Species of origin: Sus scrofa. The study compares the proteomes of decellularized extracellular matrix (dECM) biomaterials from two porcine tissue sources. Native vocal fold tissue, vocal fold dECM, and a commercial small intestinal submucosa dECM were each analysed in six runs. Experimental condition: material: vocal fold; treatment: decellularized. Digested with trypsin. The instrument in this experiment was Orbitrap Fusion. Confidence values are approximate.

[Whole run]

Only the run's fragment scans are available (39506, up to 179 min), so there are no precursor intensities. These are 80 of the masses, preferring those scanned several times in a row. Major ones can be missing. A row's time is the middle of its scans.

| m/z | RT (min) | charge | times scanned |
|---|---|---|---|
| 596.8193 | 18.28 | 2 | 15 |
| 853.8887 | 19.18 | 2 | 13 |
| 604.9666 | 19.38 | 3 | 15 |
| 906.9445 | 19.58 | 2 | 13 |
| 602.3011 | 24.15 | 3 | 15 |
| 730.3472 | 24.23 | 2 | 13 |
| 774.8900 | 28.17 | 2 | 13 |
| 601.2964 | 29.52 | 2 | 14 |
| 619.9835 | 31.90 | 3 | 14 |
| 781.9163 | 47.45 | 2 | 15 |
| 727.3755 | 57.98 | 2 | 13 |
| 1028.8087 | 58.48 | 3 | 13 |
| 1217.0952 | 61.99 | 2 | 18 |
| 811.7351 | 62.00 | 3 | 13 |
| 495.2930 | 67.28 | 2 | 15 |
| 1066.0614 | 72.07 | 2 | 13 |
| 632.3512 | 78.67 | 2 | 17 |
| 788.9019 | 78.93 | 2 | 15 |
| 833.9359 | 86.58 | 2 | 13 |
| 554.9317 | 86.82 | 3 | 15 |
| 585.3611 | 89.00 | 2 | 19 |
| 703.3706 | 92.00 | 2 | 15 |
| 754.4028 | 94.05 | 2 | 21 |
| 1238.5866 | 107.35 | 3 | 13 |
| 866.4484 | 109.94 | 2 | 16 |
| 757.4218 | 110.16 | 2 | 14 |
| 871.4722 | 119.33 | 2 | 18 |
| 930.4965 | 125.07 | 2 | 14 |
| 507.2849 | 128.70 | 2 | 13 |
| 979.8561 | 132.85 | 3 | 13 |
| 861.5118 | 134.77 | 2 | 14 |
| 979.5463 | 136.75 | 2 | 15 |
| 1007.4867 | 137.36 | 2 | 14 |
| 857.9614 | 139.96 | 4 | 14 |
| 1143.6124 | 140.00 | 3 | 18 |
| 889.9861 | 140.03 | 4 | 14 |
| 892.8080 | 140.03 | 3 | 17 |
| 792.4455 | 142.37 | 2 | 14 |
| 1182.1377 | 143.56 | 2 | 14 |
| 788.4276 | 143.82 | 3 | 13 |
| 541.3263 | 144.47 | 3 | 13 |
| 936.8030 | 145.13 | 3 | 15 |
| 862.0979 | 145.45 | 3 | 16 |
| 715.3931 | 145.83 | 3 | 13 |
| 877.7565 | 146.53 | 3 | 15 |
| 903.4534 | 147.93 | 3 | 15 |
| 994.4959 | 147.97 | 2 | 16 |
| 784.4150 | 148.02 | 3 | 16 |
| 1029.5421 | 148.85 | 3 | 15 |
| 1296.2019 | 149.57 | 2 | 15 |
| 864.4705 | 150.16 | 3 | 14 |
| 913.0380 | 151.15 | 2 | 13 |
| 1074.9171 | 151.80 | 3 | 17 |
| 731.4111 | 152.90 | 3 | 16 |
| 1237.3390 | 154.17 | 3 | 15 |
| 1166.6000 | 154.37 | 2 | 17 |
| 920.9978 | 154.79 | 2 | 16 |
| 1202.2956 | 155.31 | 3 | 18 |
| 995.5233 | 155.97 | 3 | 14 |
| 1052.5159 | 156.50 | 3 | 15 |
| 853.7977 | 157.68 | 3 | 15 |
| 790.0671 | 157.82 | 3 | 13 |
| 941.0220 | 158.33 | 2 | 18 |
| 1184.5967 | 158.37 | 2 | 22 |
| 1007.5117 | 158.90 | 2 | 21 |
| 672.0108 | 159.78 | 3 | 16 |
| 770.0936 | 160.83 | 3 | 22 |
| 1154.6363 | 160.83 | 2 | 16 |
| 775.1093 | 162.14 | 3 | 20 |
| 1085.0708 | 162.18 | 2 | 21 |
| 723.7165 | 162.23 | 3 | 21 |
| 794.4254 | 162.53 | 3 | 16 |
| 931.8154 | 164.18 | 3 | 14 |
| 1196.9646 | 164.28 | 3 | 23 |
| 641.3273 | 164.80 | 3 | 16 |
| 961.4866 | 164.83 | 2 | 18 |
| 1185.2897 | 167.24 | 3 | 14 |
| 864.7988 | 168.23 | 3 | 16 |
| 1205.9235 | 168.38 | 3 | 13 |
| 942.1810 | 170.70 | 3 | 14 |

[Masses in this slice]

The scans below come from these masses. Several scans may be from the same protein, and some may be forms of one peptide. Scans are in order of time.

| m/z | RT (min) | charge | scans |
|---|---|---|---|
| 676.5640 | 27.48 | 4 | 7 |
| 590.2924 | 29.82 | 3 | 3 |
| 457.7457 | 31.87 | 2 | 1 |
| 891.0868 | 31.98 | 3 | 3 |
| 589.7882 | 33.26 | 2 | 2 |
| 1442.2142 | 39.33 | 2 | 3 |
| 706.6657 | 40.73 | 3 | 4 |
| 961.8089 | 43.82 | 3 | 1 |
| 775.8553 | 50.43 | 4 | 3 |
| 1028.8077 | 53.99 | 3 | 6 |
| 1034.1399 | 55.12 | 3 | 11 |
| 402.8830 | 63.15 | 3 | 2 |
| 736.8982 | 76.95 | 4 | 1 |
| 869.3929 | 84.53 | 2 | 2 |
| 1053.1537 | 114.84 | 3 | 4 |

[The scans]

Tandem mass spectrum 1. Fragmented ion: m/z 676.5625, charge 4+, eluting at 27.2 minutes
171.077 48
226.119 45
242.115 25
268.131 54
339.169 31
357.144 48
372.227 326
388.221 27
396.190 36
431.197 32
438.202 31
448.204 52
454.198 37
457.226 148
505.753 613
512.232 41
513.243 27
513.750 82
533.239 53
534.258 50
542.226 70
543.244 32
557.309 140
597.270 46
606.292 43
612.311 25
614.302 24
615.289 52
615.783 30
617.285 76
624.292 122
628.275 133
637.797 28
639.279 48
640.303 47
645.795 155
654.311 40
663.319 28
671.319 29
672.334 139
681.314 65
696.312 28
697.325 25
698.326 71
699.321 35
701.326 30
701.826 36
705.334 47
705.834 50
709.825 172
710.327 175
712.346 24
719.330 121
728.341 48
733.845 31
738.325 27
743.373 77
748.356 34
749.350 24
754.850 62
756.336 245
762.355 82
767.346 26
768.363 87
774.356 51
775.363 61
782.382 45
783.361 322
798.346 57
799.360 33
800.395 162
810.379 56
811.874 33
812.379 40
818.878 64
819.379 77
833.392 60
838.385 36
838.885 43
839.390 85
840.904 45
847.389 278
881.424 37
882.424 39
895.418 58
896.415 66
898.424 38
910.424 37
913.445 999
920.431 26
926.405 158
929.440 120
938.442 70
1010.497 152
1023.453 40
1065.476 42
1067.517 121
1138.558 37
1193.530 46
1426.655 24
Fragment matches:
m/z 372.227: y4
m/z 557.309: y6
m/z 672.334: y7
m/z 743.373: y8
m/z 800.395: y9
m/z 913.445: y10
m/z 457.226: y10²⁺
m/z 1010.497: y11
m/z 505.753: y11²⁺
m/z 1067.517: y12
m/z 534.258: y12²⁺
m/z 1138.558: y13
m/z 840.904: y19²⁺
m/z 242.115: b3
m/z 756.336: b8
m/z 926.405: b10
m/z 1023.453: b11
m/z 512.232: b11²⁺
m/z 1193.530: b13
m/z 597.270: b13²⁺
m/z 645.795: b14²⁺
m/z 681.314: b15²⁺
m/z 709.825: b16²⁺
m/z 783.361: b17²⁺
m/z 818.878: b18²⁺
m/z 847.389: b19²⁺
m/z 782.382: y9-H2O
m/z 896.415: y10-NH3
m/z 663.319: y15-NH3²⁺
m/z 738.325: b8-H2O
m/z 774.356: b17-H2O²⁺
m/z 838.385: b19-H2O²⁺
m/z 838.885: b19-NH3²⁺
m/z 1065.476: b24-NH3²⁺
m/z 728.341: a8
m/z 171.077: int P[Oxidation]G
m/z 226.119: int QP
m/z 268.131: int P[Oxidation]GP
m/z 339.169: int P[Oxidation]GPA
m/z 357.144: int AP[Oxidation]GD
m/z 396.190: int P[Oxidation]GPAG
m/z 438.202: int P[Oxidation]GPP[Oxidation]G
m/z 454.198: int PP[Oxidation]GAD
m/z 542.226: int P[Oxidation]GADGQ
m/z 628.275: int P[Oxidation]GDRGE
m/z 710.327: b16²⁺+i
m/z 819.379: b18²⁺+i
m/z 839.390: b19-NH3²⁺+i
Assignment: GAP[Oxidation]GDRGEP[Oxidation]GPP[Oxidation]GPAGFAGPP[Oxidation]GADGQPGAK (confidence 0.65)

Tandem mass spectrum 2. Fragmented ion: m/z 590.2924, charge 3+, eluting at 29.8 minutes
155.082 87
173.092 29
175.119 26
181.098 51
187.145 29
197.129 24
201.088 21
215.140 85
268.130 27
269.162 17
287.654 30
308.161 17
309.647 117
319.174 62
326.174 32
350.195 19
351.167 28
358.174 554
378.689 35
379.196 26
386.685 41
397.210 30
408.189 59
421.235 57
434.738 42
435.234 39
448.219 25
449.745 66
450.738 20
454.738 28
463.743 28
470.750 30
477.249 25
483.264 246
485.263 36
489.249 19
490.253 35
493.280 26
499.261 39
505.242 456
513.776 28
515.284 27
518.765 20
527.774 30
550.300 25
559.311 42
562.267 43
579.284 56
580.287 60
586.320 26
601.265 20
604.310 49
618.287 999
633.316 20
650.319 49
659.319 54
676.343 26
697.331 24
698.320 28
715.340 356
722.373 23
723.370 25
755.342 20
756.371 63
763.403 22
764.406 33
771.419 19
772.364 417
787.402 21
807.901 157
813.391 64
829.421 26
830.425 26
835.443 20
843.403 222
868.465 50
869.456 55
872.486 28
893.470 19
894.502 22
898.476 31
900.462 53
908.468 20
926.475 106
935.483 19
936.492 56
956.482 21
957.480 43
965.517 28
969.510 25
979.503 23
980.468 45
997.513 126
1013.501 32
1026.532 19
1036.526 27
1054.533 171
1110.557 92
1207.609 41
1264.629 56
Fragment matches: no assignments
Assignment: unidentified

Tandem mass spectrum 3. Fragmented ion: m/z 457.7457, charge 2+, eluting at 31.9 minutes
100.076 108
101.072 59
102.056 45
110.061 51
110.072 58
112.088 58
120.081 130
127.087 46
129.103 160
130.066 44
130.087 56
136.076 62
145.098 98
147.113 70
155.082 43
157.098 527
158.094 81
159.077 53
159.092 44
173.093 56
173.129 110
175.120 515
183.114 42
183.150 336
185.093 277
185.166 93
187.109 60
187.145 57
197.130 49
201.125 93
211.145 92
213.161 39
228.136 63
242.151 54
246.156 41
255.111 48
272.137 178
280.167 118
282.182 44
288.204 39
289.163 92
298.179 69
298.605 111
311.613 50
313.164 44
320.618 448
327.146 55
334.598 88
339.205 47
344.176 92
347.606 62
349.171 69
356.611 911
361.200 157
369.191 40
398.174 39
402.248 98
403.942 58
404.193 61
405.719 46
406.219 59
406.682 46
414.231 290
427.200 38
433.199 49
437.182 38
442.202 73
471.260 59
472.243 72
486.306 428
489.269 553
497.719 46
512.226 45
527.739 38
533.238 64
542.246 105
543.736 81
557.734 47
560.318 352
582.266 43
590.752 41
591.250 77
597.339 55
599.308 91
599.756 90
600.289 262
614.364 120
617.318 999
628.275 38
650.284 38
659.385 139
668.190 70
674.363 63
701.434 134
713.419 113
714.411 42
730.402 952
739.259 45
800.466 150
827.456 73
Fragment matches:
m/z 175.120: y1
m/z 361.200: y2
m/z 617.318: y4
m/z 730.402: y5
m/z 827.456: y6
m/z 414.231: y6²⁺
m/z 185.093: b2
m/z 298.179: b3
m/z 158.094: y1-NH3
m/z 344.176: y2-NH3
m/z 599.308: y4-H2O
m/z 600.289: y4-NH3
m/z 405.719: y6-NH3²⁺
m/z 280.167: b3-H2O
m/z 157.098: a2
m/z 339.205: int PLQ
m/z 101.072: immonium Q
m/z 112.088: immonium R-NH3
m/z 159.092: immonium W
Assignment: SPLQQWR (confidence 0.95)

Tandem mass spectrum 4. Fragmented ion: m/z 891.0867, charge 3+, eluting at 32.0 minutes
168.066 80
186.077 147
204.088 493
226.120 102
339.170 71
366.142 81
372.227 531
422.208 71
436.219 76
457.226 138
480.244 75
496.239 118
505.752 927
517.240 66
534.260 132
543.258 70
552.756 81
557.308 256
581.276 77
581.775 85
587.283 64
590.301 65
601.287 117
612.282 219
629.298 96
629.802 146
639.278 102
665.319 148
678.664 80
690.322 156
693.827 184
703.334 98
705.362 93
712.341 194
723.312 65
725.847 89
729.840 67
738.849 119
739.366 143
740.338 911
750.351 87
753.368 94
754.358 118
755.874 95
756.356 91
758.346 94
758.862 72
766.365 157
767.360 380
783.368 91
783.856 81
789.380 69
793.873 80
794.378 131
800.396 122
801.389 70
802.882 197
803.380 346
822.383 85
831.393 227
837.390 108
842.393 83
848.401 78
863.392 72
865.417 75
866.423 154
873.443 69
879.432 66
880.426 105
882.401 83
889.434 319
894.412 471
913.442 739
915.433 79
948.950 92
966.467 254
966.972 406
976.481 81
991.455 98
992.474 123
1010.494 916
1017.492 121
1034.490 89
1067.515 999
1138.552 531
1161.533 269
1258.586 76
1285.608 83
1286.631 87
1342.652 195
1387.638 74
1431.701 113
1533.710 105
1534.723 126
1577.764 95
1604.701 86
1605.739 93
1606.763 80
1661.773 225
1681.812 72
Fragment matches:
m/z 372.227: y4
m/z 557.308: y6
m/z 800.396: y9
m/z 913.442: y10
m/z 457.226: y10²⁺
m/z 1010.494: y11
m/z 505.752: y11²⁺
m/z 1067.515: y12
m/z 534.260: y12²⁺
m/z 1138.552: y13
m/z 1342.652: y15
m/z 755.874: y17²⁺
m/z 889.434: y20²⁺
m/z 966.467: y22²⁺
m/z 848.401: y28³⁺
m/z 226.120: b3
m/z 740.338: b8
m/z 837.390: b9
m/z 894.412: b10
m/z 991.455: b11
m/z 496.239: b11²⁺
m/z 552.756: b12²⁺
m/z 1161.533: b13
m/z 581.276: b13²⁺
m/z 1258.586: b14
m/z 629.802: b14²⁺
m/z 665.319: b15²⁺
m/z 693.827: b16²⁺
m/z 1533.710: b17
m/z 767.360: b17²⁺
m/z 802.882: b18²⁺
m/z 1661.773: b19
m/z 831.393: b19²⁺
m/z 783.368: y9-NH3
m/z 992.474: y11-H2O
m/z 880.426: y20-H2O²⁺
m/z 723.312: b8-NH3
m/z 793.873: b18-H2O²⁺
m/z 822.383: b19-H2O²⁺
m/z 712.341: a8
m/z 339.170: int P[Oxidation]GPA
m/z 422.208: int PGPP[Oxidation]G
m/z 436.219: int PP[Oxidation]GPA
m/z 543.258: int P[Oxidation]GPAGF
m/z 612.282: int PGDRGE
m/z 581.775: b13²⁺+i
m/z 794.378: b18-H2O²⁺+i
m/z 803.380: b18²⁺+i
m/z 966.972: y22²⁺+i
m/z 1534.723: b17+i
Assignment: GAPGDRGEPGPP[Oxidation]GPAGFAGPP[Oxidation]GADGQPGAK (confidence 0.90)

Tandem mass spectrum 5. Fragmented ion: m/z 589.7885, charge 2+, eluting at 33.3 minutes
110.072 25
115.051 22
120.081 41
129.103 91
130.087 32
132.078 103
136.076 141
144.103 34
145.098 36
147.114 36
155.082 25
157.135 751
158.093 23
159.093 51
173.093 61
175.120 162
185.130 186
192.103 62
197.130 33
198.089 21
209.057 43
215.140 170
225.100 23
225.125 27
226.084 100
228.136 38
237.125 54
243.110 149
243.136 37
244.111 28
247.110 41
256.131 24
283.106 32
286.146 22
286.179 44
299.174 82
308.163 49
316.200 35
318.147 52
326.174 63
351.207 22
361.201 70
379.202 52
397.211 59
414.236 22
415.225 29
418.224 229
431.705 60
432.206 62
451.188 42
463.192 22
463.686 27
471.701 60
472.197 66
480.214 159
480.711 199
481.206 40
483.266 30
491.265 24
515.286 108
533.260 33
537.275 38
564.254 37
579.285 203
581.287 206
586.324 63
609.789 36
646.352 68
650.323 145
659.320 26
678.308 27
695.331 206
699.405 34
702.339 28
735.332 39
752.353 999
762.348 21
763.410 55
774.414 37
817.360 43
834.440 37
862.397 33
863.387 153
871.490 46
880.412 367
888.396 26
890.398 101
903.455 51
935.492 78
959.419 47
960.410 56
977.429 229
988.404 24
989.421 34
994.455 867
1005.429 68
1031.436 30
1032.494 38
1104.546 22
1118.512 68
Fragment matches:
m/z 175.120: y1
m/z 361.201: y2
m/z 418.224: y3
m/z 581.287: y4
m/z 695.331: y5
m/z 752.353: y6
m/z 880.412: y7
m/z 994.455: y8
m/z 185.130: b2
m/z 299.174: b3
m/z 158.093: y1-NH3
m/z 678.308: y5-NH3
m/z 735.332: y6-NH3
m/z 863.387: y7-NH3
m/z 977.429: y8-NH3
m/z 157.135: a2
m/z 228.136: int IN
m/z 243.110: int NQ
m/z 244.111: int GW
m/z 136.076: immonium Y
m/z 159.093: immonium W
Assignment: AINQGNYGWR (confidence 0.99)

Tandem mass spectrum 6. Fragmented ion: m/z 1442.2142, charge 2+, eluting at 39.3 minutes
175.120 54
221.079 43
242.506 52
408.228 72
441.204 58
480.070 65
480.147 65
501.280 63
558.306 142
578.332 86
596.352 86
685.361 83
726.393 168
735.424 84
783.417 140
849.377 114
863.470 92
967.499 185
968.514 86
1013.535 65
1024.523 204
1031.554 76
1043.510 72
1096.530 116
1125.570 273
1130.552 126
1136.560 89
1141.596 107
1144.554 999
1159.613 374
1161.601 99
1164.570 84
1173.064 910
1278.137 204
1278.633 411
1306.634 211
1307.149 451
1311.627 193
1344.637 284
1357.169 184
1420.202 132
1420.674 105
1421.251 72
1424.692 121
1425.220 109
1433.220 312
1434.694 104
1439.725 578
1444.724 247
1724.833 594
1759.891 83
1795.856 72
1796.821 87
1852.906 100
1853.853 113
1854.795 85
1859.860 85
Fragment matches:
m/z 175.120: y1
m/z 501.280: y5
m/z 558.306: y6
m/z 726.393: y8
m/z 783.417: y9
m/z 967.499: y11
m/z 1024.523: y12
m/z 1125.570: y13
m/z 1311.627: y15
m/z 1439.725: y16
m/z 1724.833: y19
m/z 1795.856: y20
m/z 1852.906: y21
m/z 1144.554: y26²⁺
m/z 1173.064: y27²⁺
m/z 1278.137: y29²⁺
m/z 1306.634: y30²⁺
m/z 1357.169: y31²⁺
m/z 596.352: b7
m/z 863.470: b10
m/z 1031.554: b12
m/z 1159.613: b14
m/z 1444.724: b17
m/z 1164.570: y27-NH3²⁺
m/z 408.228: b5-H2O
m/z 578.332: b7-H2O
m/z 1013.535: b12-H2O
m/z 1141.596: b14-H2O
m/z 1433.220: p-H2O²⁺
m/z 1278.633: y29²⁺+i
Assignment: GLTGPIGPP[Oxidation]GPAGAP[Oxidation]GDKGETGPSGPAGPTGAR (confidence 0.70)

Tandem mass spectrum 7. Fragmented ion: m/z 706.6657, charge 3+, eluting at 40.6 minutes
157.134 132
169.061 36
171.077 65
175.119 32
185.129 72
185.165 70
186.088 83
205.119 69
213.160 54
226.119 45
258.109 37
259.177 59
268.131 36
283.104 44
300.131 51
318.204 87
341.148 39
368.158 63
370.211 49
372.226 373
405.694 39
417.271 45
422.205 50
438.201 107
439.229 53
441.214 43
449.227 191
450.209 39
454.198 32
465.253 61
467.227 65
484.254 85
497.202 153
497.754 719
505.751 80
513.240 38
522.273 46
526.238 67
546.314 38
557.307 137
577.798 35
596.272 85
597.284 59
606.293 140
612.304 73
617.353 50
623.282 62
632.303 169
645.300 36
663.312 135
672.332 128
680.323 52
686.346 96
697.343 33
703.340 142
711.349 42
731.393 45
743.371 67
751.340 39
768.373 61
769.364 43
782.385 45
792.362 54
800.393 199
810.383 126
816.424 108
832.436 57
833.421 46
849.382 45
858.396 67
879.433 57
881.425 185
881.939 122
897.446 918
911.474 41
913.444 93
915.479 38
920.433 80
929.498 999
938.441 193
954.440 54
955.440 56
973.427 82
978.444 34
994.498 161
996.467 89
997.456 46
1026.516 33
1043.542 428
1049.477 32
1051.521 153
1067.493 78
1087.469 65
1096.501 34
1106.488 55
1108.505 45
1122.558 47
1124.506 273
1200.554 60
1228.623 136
Fragment matches:
m/z 372.226: y4
m/z 557.307: y6
m/z 672.332: y7
m/z 743.371: y8
m/z 800.393: y9
m/z 897.446: y10
m/z 449.227: y10²⁺
m/z 994.498: y11
m/z 497.754: y11²⁺
m/z 1051.521: y12
m/z 1122.558: y13
m/z 454.198: b5
m/z 792.362: b9
m/z 849.382: b10
m/z 1067.493: b12
m/z 1124.506: b13
m/z 782.385: y9-H2O
m/z 879.433: y10-H2O
m/z 169.061: b2-H2O
m/z 978.444: b11-H2O
m/z 1049.477: b12-H2O
m/z 1106.488: b13-H2O
m/z 226.119: int GPA
m/z 268.131: int P[Oxidation]GP
m/z 341.148: int PGAD
m/z 438.201: int P[Oxidation]GPP[Oxidation]G
Assignment: GEP[Oxidation]GPP[Oxidation]GPAGFAGPPGADGQPGAK (confidence 0.40) / GEPGPP[Oxidation]GP[Oxidation]AGFAGPPGADGQPGAK (confidence 0.20) / GEPGP[Oxidation]P[Oxidation]GPAGFAGPPGADGQPGAK (confidence 0.10)

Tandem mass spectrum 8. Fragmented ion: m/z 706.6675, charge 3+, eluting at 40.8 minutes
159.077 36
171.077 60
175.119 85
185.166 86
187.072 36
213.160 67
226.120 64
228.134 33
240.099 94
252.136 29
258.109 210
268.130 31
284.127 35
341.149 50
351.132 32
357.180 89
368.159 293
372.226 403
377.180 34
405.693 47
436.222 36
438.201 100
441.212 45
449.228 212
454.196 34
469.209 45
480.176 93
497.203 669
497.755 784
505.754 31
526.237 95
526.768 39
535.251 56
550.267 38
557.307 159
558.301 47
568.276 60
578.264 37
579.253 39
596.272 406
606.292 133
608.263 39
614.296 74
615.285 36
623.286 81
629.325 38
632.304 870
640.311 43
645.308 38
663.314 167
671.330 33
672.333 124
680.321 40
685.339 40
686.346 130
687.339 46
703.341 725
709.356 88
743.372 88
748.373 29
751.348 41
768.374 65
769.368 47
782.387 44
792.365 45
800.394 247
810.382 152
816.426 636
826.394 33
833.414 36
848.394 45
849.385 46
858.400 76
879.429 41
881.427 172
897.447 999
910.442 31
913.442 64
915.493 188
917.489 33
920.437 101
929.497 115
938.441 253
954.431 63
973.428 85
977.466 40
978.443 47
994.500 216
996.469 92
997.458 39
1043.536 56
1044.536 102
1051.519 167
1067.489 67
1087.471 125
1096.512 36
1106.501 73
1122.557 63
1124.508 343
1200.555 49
Fragment matches:
m/z 372.226: y4
m/z 557.307: y6
m/z 672.333: y7
m/z 743.372: y8
m/z 800.394: y9
m/z 897.447: y10
m/z 449.228: y10²⁺
m/z 994.500: y11
m/z 497.755: y11²⁺
m/z 1051.519: y12
m/z 1122.557: y13
m/z 187.072: b2
m/z 284.127: b3
m/z 341.149: b4
m/z 438.201: b5
m/z 608.263: b7
m/z 792.365: b9
m/z 849.385: b10
m/z 1067.489: b12
m/z 1124.508: b13
m/z 782.387: y9-H2O
m/z 879.429: y10-H2O
m/z 977.466: y11-NH3
m/z 978.443: b11-H2O
m/z 1106.501: b13-H2O
m/z 159.077: a2
m/z 1096.512: a13
m/z 226.120: int AGP
m/z 252.136: int PGP
m/z 268.130: int GPP[Oxidation]
m/z 535.251: int PGPP[Oxidation]GP[Oxidation]
Assignment: GEPGPP[Oxidation]GP[Oxidation]AGFAGPPGADGQPGAK (confidence 0.45) / GEP[Oxidation]GPP[Oxidation]GPAGFAGPPGADGQPGAK (confidence 0.10) / GEPGP[Oxidation]P[Oxidation]GPAGFAGPPGADGQPGAK (confidence 0.10)

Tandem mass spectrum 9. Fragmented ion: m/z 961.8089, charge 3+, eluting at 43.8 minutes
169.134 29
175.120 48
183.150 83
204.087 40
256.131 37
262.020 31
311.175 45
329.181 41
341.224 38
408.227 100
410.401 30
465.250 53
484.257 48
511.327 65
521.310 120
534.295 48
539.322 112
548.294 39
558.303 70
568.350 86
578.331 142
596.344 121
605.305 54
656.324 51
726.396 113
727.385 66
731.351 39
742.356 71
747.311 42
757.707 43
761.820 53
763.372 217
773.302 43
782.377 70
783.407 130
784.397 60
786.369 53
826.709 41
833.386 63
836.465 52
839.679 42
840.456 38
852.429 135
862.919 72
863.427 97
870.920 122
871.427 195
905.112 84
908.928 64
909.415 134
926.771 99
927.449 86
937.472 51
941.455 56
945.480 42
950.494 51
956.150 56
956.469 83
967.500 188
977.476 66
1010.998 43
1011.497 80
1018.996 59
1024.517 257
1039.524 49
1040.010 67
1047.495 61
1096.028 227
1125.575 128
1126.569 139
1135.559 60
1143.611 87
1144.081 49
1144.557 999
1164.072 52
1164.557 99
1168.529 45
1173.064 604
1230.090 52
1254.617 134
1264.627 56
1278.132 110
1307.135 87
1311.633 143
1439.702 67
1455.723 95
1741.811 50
Fragment matches:
m/z 175.120: y1
m/z 558.303: y6
m/z 726.396: y8
m/z 783.407: y9
m/z 967.500: y11
m/z 484.257: y11²⁺
m/z 1024.517: y12
m/z 1125.575: y13
m/z 1254.617: y14
m/z 1311.633: y15
m/z 656.324: y15²⁺
m/z 862.919: y19²⁺
m/z 1010.998: y23²⁺
m/z 1039.524: y24²⁺
m/z 1096.028: y25²⁺
m/z 1144.557: y26²⁺
m/z 1173.064: y27²⁺
m/z 1278.132: y29²⁺
m/z 905.112: y31³⁺
m/z 329.181: b4
m/z 539.322: b6
m/z 596.344: b7
m/z 852.429: y10-H2O
m/z 1135.559: y26-H2O²⁺
m/z 1164.072: y27-H2O²⁺
m/z 1164.557: y27-NH3²⁺
m/z 311.175: b4-H2O
m/z 408.227: b5-H2O
m/z 521.310: b6-H2O
m/z 578.331: b7-H2O
m/z 870.920: b20-H2O²⁺
m/z 871.427: b20-NH3²⁺
m/z 511.327: a6
m/z 568.350: a7
m/z 956.150: p-NH3³⁺
m/z 256.131: int TGP
m/z 863.427: y19²⁺+i
m/z 1011.497: y23²⁺+i
m/z 1126.569: y13+i
Assignment: GLTGPIGPP[Oxidation]GPAGAP[Oxidation]GDKGETGPSGPAGPTGAR (confidence 0.50) / GLTGPIGPPGP[Oxidation]AGAP[Oxidation]GDKGETGPSGPAGPTGAR (confidence 0.20)

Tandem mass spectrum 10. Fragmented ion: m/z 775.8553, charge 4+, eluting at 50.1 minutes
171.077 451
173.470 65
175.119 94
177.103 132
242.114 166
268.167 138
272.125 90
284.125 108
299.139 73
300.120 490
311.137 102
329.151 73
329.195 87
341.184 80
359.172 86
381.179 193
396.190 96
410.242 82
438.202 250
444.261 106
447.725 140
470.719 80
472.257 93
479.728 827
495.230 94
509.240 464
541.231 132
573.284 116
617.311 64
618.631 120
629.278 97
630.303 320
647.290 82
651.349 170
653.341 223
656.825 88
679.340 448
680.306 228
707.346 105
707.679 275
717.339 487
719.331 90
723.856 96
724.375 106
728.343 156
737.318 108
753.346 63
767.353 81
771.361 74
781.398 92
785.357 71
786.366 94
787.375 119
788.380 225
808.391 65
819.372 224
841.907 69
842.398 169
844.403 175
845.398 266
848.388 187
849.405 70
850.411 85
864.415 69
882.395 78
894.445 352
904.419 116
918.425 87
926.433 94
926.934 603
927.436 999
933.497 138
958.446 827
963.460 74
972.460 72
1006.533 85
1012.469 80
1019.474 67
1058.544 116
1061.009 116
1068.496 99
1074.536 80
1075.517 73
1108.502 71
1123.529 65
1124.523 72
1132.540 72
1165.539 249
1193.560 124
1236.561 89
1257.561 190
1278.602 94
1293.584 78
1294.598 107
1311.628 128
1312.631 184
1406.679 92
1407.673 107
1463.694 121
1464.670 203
Fragment matches:
m/z 175.119: y1
m/z 329.195: y3
m/z 573.284: y5
m/z 630.303: y6
m/z 717.339: y7
m/z 359.172: y7²⁺
m/z 788.380: y8
m/z 845.398: y9
m/z 958.446: y10
m/z 479.728: y10²⁺
m/z 1257.561: y13
m/z 629.278: y13²⁺
m/z 819.372: y17²⁺
m/z 341.184: b4
m/z 679.340: b8
m/z 849.405: b10
m/z 1074.536: b12
m/z 1278.602: b14
m/z 1406.679: b15
m/z 1463.694: b16
m/z 470.719: y10-H2O²⁺
m/z 651.349: a8
m/z 771.361: p-H2O⁴⁺
m/z 242.114: int P[Oxidation]GA
m/z 284.125: int PGE
m/z 300.120: int GEP[Oxidation]
m/z 381.179: int P[Oxidation]GPP[Oxidation]
m/z 396.190: int P[Oxidation]GPQ
m/z 438.202: int P[Oxidation]GPP[Oxidation]G
m/z 509.240: int P[Oxidation]GPP[Oxidation]GA
m/z 541.231: int P[Oxidation]GEP[Oxidation]GA
m/z 1407.673: b15+i
Assignment: GLP[Oxidation]GPP[Oxidation]GAP[Oxidation]GPQGFQGPPGEP[Oxidation]GEP[Oxidation]GASGP[Oxidation]MGPR (confidence 0.65)

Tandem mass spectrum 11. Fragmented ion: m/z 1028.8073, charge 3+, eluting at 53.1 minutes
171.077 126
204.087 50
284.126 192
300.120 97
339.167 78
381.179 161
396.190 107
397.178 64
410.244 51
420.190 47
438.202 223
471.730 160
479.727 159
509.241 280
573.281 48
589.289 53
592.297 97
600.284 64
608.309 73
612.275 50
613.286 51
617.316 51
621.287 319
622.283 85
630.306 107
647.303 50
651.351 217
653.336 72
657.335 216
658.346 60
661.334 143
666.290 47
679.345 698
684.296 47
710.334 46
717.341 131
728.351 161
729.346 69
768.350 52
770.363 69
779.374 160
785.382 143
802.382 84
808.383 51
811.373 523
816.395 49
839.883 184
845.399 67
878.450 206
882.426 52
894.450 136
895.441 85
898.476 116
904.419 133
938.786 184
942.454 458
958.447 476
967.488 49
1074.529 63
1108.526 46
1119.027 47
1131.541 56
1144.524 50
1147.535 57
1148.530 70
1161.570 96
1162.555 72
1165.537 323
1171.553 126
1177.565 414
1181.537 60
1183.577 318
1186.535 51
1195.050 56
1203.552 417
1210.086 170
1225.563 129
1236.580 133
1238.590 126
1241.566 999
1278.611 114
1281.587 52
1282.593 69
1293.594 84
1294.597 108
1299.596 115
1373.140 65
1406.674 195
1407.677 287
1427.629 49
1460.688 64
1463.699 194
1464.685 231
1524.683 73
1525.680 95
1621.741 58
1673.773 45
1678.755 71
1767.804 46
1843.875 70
Fragment matches:
m/z 573.281: y5
m/z 630.306: y6
m/z 717.341: y7
m/z 845.399: y9
m/z 958.447: y10
m/z 479.727: y10²⁺
m/z 1241.566: y13
m/z 621.287: y13²⁺
m/z 1427.629: y15
m/z 1524.683: y16
m/z 1621.741: y17
m/z 811.373: y17²⁺
m/z 1678.755: y18
m/z 839.883: y18²⁺
m/z 1203.552: y25²⁺
m/z 608.309: b7
m/z 679.345: b8
m/z 1074.529: b12
m/z 1131.541: b13
m/z 1278.611: b14
m/z 1406.674: b15
m/z 1463.699: b16
m/z 1843.875: b20
m/z 613.286: y6-NH3
m/z 653.336: y7-CH4SO
m/z 770.363: y8-H2O
m/z 894.450: y10-CH4SO
m/z 1177.565: y13-CH4SO
m/z 589.289: y13-CH4SO²⁺
m/z 612.275: y13-H2O²⁺
m/z 1460.688: y16-CH4SO
m/z 779.374: y17-CH4SO²⁺
m/z 1171.553: y25-CH4SO²⁺
m/z 661.334: b8-H2O
m/z 651.351: a8
m/z 284.126: int PGE
m/z 300.120: int GEP[Oxidation]
m/z 339.167: int PP[Oxidation]GA
m/z 381.179: int P[Oxidation]GPP[Oxidation]
m/z 396.190: int P[Oxidation]GPQ
m/z 438.202: int P[Oxidation]GPP[Oxidation]G
m/z 509.241: int P[Oxidation]GPP[Oxidation]GA
m/z 600.284: int P[Oxidation]GPQGF
m/z 1407.677: b15+i
m/z 1525.680: y16+i
Assignment: GLP[Oxidation]GPP[Oxidation]GAP[Oxidation]GPQGFQGPPGEPGEP[Oxidation]GASGPM[Oxidation]GPR (confidence 0.60)

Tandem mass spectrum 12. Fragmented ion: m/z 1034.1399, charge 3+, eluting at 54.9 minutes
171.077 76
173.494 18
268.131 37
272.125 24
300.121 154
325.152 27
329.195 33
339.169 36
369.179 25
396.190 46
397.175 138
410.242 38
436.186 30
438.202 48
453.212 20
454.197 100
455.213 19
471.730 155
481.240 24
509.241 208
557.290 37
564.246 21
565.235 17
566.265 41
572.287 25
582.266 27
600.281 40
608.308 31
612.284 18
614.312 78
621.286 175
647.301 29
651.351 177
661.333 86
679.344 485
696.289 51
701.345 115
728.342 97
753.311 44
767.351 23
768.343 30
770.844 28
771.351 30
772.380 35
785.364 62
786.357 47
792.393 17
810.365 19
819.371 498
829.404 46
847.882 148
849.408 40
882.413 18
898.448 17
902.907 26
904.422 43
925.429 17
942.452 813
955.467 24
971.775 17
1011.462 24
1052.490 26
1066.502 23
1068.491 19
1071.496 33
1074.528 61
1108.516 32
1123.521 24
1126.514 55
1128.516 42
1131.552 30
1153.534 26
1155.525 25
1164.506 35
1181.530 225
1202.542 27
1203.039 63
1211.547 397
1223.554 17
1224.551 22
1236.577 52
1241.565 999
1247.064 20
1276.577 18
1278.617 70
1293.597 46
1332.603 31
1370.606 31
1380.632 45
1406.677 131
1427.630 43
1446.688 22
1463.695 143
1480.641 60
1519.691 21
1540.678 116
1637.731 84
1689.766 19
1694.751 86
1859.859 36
Fragment matches:
m/z 329.195: y3
m/z 557.290: y5
m/z 614.312: y6
m/z 701.345: y7
m/z 772.380: y8
m/z 829.404: y9
m/z 942.452: y10
m/z 471.730: y10²⁺
m/z 1071.496: y11
m/z 1128.516: y12
m/z 1241.565: y13
m/z 621.286: y13²⁺
m/z 1370.606: y14
m/z 1427.630: y15
m/z 1540.678: y16
m/z 770.844: y16²⁺
m/z 1637.731: y17
m/z 819.371: y17²⁺
m/z 1694.751: y18
m/z 847.882: y18²⁺
m/z 1126.514: y23²⁺
m/z 1211.547: y25²⁺
m/z 1247.064: y26²⁺
m/z 1380.632: y29²⁺
m/z 608.308: b7
m/z 679.344: b8
m/z 792.393: b9
m/z 849.408: b10
m/z 1074.528: b12
m/z 1131.552: b13
m/z 1278.617: b14
m/z 1406.677: b15
m/z 1463.695: b16
m/z 1859.859: b20
m/z 925.429: y10-NH3
m/z 1223.554: y13-H2O
m/z 612.284: y13-H2O²⁺
m/z 810.365: y17-H2O²⁺
m/z 902.907: y19-H2O²⁺
m/z 1202.542: y25-H2O²⁺
m/z 1203.039: y25-NH3²⁺
m/z 661.333: b8-H2O
m/z 651.351: a8
m/z 171.077: int P[Oxidation]G
m/z 268.131: int P[Oxidation]GP
m/z 300.121: int P[Oxidation]GE
m/z 325.152: int GPP[Oxidation]G
m/z 339.169: int PP[Oxidation]GA
m/z 396.190: int P[Oxidation]GPQ
m/z 397.175: int PP[Oxidation]GE
m/z 438.202: int P[Oxidation]GPP[Oxidation]G
m/z 453.212: int P[Oxidation]GPQG
m/z 509.241: int P[Oxidation]GPP[Oxidation]GA
m/z 600.281: int P[Oxidation]GPQGF
m/z 771.351: y16²⁺+i
m/z 1224.551: y13-H2O+i
Assignment: GLP[Oxidation]GPP[Oxidation]GAP[Oxidation]GPQGFQGPP[Oxidation]GEP[Oxidation]GEP[Oxidation]GASGPMGPR (confidence 0.65)

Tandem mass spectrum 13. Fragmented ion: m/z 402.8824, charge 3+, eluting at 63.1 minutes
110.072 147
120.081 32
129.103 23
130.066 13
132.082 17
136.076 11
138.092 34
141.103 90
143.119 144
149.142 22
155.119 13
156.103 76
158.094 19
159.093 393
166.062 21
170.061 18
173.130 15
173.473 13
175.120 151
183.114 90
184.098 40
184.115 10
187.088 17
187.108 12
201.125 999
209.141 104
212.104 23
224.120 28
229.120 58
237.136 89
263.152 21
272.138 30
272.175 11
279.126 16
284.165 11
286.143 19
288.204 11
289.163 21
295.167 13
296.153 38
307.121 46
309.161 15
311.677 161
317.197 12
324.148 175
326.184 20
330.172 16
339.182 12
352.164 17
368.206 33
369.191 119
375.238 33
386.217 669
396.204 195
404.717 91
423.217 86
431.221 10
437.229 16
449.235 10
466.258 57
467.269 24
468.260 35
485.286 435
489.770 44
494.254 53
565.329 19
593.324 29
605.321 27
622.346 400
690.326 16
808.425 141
Fragment matches:
m/z 175.120: y1
m/z 289.163: y2
m/z 386.217: y3
m/z 485.286: y4
m/z 622.346: y5
m/z 311.677: y5²⁺
m/z 808.425: y6
m/z 404.717: y6²⁺
m/z 489.770: y8²⁺
m/z 229.120: b2
m/z 286.143: b3
m/z 158.094: y1-NH3
m/z 272.138: y2-NH3
m/z 368.206: y3-H2O
m/z 369.191: y3-NH3
m/z 468.260: y4-NH3
m/z 605.321: y5-NH3
m/z 396.204: y6-NH3²⁺
m/z 201.125: a2
m/z 209.141: int HV-CO
m/z 212.104: int PN
m/z 237.136: int HV
m/z 296.153: int WH-CO
m/z 324.148: int WH
m/z 423.217: int WHV
m/z 437.229: int IWH
m/z 494.254: int GIWH
m/z 110.072: immonium H
m/z 159.093: immonium W
Assignment: DLGIWHVPNR (confidence 0.99)

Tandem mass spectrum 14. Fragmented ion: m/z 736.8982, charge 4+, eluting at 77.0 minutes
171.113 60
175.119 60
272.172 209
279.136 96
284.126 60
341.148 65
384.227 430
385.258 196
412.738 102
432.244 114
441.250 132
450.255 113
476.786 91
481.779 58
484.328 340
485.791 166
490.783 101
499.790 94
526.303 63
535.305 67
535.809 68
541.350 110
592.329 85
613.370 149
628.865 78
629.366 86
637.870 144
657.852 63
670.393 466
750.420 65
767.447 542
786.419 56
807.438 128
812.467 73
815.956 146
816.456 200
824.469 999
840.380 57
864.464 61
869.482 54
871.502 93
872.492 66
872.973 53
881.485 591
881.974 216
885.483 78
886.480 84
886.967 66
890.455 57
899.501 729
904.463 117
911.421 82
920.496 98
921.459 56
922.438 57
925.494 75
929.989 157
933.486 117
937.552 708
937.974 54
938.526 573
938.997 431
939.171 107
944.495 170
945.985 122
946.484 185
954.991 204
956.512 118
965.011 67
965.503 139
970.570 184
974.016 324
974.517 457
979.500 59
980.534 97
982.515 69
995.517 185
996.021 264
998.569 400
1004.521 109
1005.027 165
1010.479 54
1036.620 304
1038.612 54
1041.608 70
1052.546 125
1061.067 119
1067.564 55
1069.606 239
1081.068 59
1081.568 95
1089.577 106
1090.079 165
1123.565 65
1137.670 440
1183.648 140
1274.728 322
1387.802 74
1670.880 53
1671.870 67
Fragment matches:
m/z 175.119: y1
m/z 272.172: y2
m/z 385.258: y3
m/z 484.328: y4
m/z 613.370: y5
m/z 670.393: y6
m/z 767.447: y7
m/z 384.227: y7²⁺
m/z 824.469: y8
m/z 412.738: y8²⁺
m/z 937.552: y9
m/z 1036.620: y10
m/z 1137.670: y11
m/z 1274.728: y12
m/z 637.870: y12²⁺
m/z 1387.802: y13
m/z 815.956: y15²⁺
m/z 881.485: y16²⁺
m/z 974.016: y18²⁺
m/z 925.494: y26³⁺
m/z 944.495: y27³⁺
m/z 171.113: b2
m/z 541.350: b5
m/z 812.467: b8
m/z 899.501: b9
m/z 450.255: b9²⁺
m/z 998.569: b10
m/z 499.790: b10²⁺
m/z 1069.606: b11
m/z 535.305: b11²⁺
m/z 1183.648: b12
m/z 592.329: b12²⁺
m/z 657.852: b13²⁺
m/z 1670.880: b16
m/z 904.463: b17²⁺
m/z 954.991: b18²⁺
m/z 1004.521: b19²⁺
m/z 1061.067: b20²⁺
m/z 1089.577: b21²⁺
m/z 750.420: y7-NH3
m/z 807.438: y8-NH3
m/z 628.865: y12-H2O²⁺
m/z 929.989: y17-NH3²⁺
m/z 965.011: y18-H2O²⁺
m/z 965.503: y18-NH3²⁺
m/z 441.250: b9-H2O²⁺
m/z 490.783: b10-H2O²⁺
m/z 526.303: b11-H2O²⁺
m/z 945.985: b18-H2O²⁺
m/z 946.484: b18-NH3²⁺
m/z 995.517: b19-H2O²⁺
m/z 996.021: b19-NH3²⁺
m/z 1052.546: b20-NH3²⁺
m/z 1081.068: b21-NH3²⁺
m/z 871.502: a9
m/z 970.570: a10
m/z 1041.608: a11
m/z 284.126: int PGE
m/z 341.148: int GPGE
m/z 535.809: b11²⁺+i
m/z 629.366: y12-H2O²⁺+i
m/z 816.456: y15²⁺+i
m/z 974.517: y18²⁺+i
m/z 1005.027: b19²⁺+i
m/z 1081.568: b21-NH3²⁺+i
m/z 1090.079: b21²⁺+i
m/z 1671.870: b16+i
Assignment: LGTIRPSSSVANMNEIHTVLGPGEVLPR (confidence 0.99)

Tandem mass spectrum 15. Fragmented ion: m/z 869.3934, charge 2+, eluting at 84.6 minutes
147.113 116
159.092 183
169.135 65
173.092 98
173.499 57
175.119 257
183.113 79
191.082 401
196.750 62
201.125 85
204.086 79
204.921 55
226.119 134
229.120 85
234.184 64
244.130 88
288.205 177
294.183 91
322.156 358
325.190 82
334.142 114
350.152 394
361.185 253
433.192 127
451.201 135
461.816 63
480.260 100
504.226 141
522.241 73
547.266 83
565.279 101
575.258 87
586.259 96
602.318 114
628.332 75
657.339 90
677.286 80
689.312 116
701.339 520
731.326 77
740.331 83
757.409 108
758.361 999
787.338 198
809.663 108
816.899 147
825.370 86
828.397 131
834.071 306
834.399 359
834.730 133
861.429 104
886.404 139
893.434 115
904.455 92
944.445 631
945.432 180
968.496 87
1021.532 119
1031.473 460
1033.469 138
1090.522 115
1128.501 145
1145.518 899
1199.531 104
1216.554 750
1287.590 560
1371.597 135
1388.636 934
Fragment matches:
m/z 175.119: y1
m/z 361.185: y3
m/z 547.266: y4
m/z 701.339: y6
m/z 758.361: y7
m/z 944.445: y8
m/z 1031.473: y9
m/z 1145.518: y10
m/z 1216.554: y11
m/z 1287.590: y12
m/z 1388.636: y13
m/z 350.152: b2
m/z 451.201: b3
m/z 522.241: b4
m/z 1128.501: y10-NH3
m/z 1199.531: y11-NH3
m/z 433.192: b3-H2O
m/z 504.226: b4-H2O
m/z 689.312: b6-H2O
m/z 322.156: a2
m/z 173.092: int TA
m/z 226.119: int TAA-H2O
m/z 244.130: int TAA
m/z 159.092: immonium W
Assignment: YWTAANSWGPGWGER (confidence 0.99)

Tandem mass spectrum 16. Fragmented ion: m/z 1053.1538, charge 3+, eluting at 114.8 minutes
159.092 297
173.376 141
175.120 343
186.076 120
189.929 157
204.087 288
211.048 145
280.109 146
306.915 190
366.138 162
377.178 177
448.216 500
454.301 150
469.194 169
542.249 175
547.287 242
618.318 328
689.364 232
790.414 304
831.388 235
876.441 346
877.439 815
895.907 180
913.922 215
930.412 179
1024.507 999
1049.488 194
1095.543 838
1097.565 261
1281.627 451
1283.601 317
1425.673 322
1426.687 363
Fragment matches:
m/z 175.120: y1
m/z 377.178: y3
m/z 448.216: y4
m/z 547.287: y5
m/z 618.318: y6
m/z 689.364: y7
m/z 790.414: y8
m/z 877.439: y9
m/z 1024.507: y10
m/z 1095.543: y11
m/z 1281.627: y12
m/z 1425.673: y14
m/z 876.441: b7
m/z 831.388: b14²⁺
m/z 930.412: b17-NH3²⁺
m/z 159.092: immonium W
m/z 1426.687: y14+i
Assignment: WPNLIHDPLDQGNC[Carboxymethyl]AGSWAFSTAAVASDR (confidence 0.99)

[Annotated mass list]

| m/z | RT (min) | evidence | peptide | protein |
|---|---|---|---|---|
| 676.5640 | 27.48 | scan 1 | GAP[Oxidation]GDRGEP[Oxidation]GPP[Oxidation]GPAGFAGPP[Oxidation]GADGQPGAK (uncertain) | COL1A1, if the peptide is right |
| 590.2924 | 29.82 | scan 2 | no label | - |
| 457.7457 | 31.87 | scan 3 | SPLQQWR | Fibrinogen C-terminal domain-containing protein (A0A8D1TKU1) |
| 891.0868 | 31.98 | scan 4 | GAPGDRGEPGPP[Oxidation]GPAGFAGPP[Oxidation]GADGQPGAK | COL1A1 |
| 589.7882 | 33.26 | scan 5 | AINQGNYGWR | Tubulointerstitial nephritis antigen-like isoform 1 (A0A480Z722) |
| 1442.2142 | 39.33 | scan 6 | GLTGPIGPP[Oxidation]GPAGAP[Oxidation]GDKGETGPSGPAGPTGAR (uncertain) | COL1A1, if the peptide is right |
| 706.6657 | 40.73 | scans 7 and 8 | GEPGPP[Oxidation]GP[Oxidation]AGFAGPPGADGQPGAK (only a guess) | COL1A1, if the peptide is right |
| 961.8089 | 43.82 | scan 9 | GLTGPIGPP[Oxidation]GPAGAP[Oxidation]GDKGETGPSGPAGPTGAR (only a guess) | COL1A1, if the peptide is right |
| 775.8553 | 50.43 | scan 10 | GLP[Oxidation]GPP[Oxidation]GAP[Oxidation]GPQGFQGPPGEP[Oxidation]GEP[Oxidation]GASGP[Oxidation]MGPR (uncertain) | COL1A1, if the peptide is right |
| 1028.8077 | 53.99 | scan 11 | GLP[Oxidation]GPP[Oxidation]GAP[Oxidation]GPQGFQGPPGEPGEP[Oxidation]GASGPM[Oxidation]GPR (uncertain) | COL1A1, if the peptide is right |
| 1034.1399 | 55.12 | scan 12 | GLP[Oxidation]GPP[Oxidation]GAP[Oxidation]GPQGFQGPP[Oxidation]GEP[Oxidation]GEP[Oxidation]GASGPMGPR (uncertain) | COL1A1, if the peptide is right |
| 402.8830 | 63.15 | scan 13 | DLGIWHVPNR | Fibrinogen C-terminal domain-containing protein (A0A8D1TKU1) |
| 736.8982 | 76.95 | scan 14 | LGTIRPSSSVANMNEIHTVLGPGEVLPR | Tubulointerstitial nephritis antigen-like isoform 1 (A0A480Z722) |
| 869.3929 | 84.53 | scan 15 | YWTAANSWGPGWGER | Tubulointerstitial nephritis antigen-like isoform 1 (A0A480Z722) |
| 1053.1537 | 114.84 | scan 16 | WPNLIHDPLDQGNC[Carboxymethyl]AGSWAFSTAAVASDR | Tubulointerstitial nephritis antigen-like isoform 1 (A0A480Z722) |

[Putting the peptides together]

- Scans 3 and 13: 2 peptides of Fibrinogen C-terminal domain-containing protein (A0A8D1TKU1). These scans cover residues 222-238 of its 404 residues.
- Scans 5, 14, 15 and 16: 4 peptides of Tubulointerstitial nephritis antigen-like isoform 1 (A0A480Z722). These scans cover residues 149-158, 178-205, 213-241 and 420-434 of its 467 residues.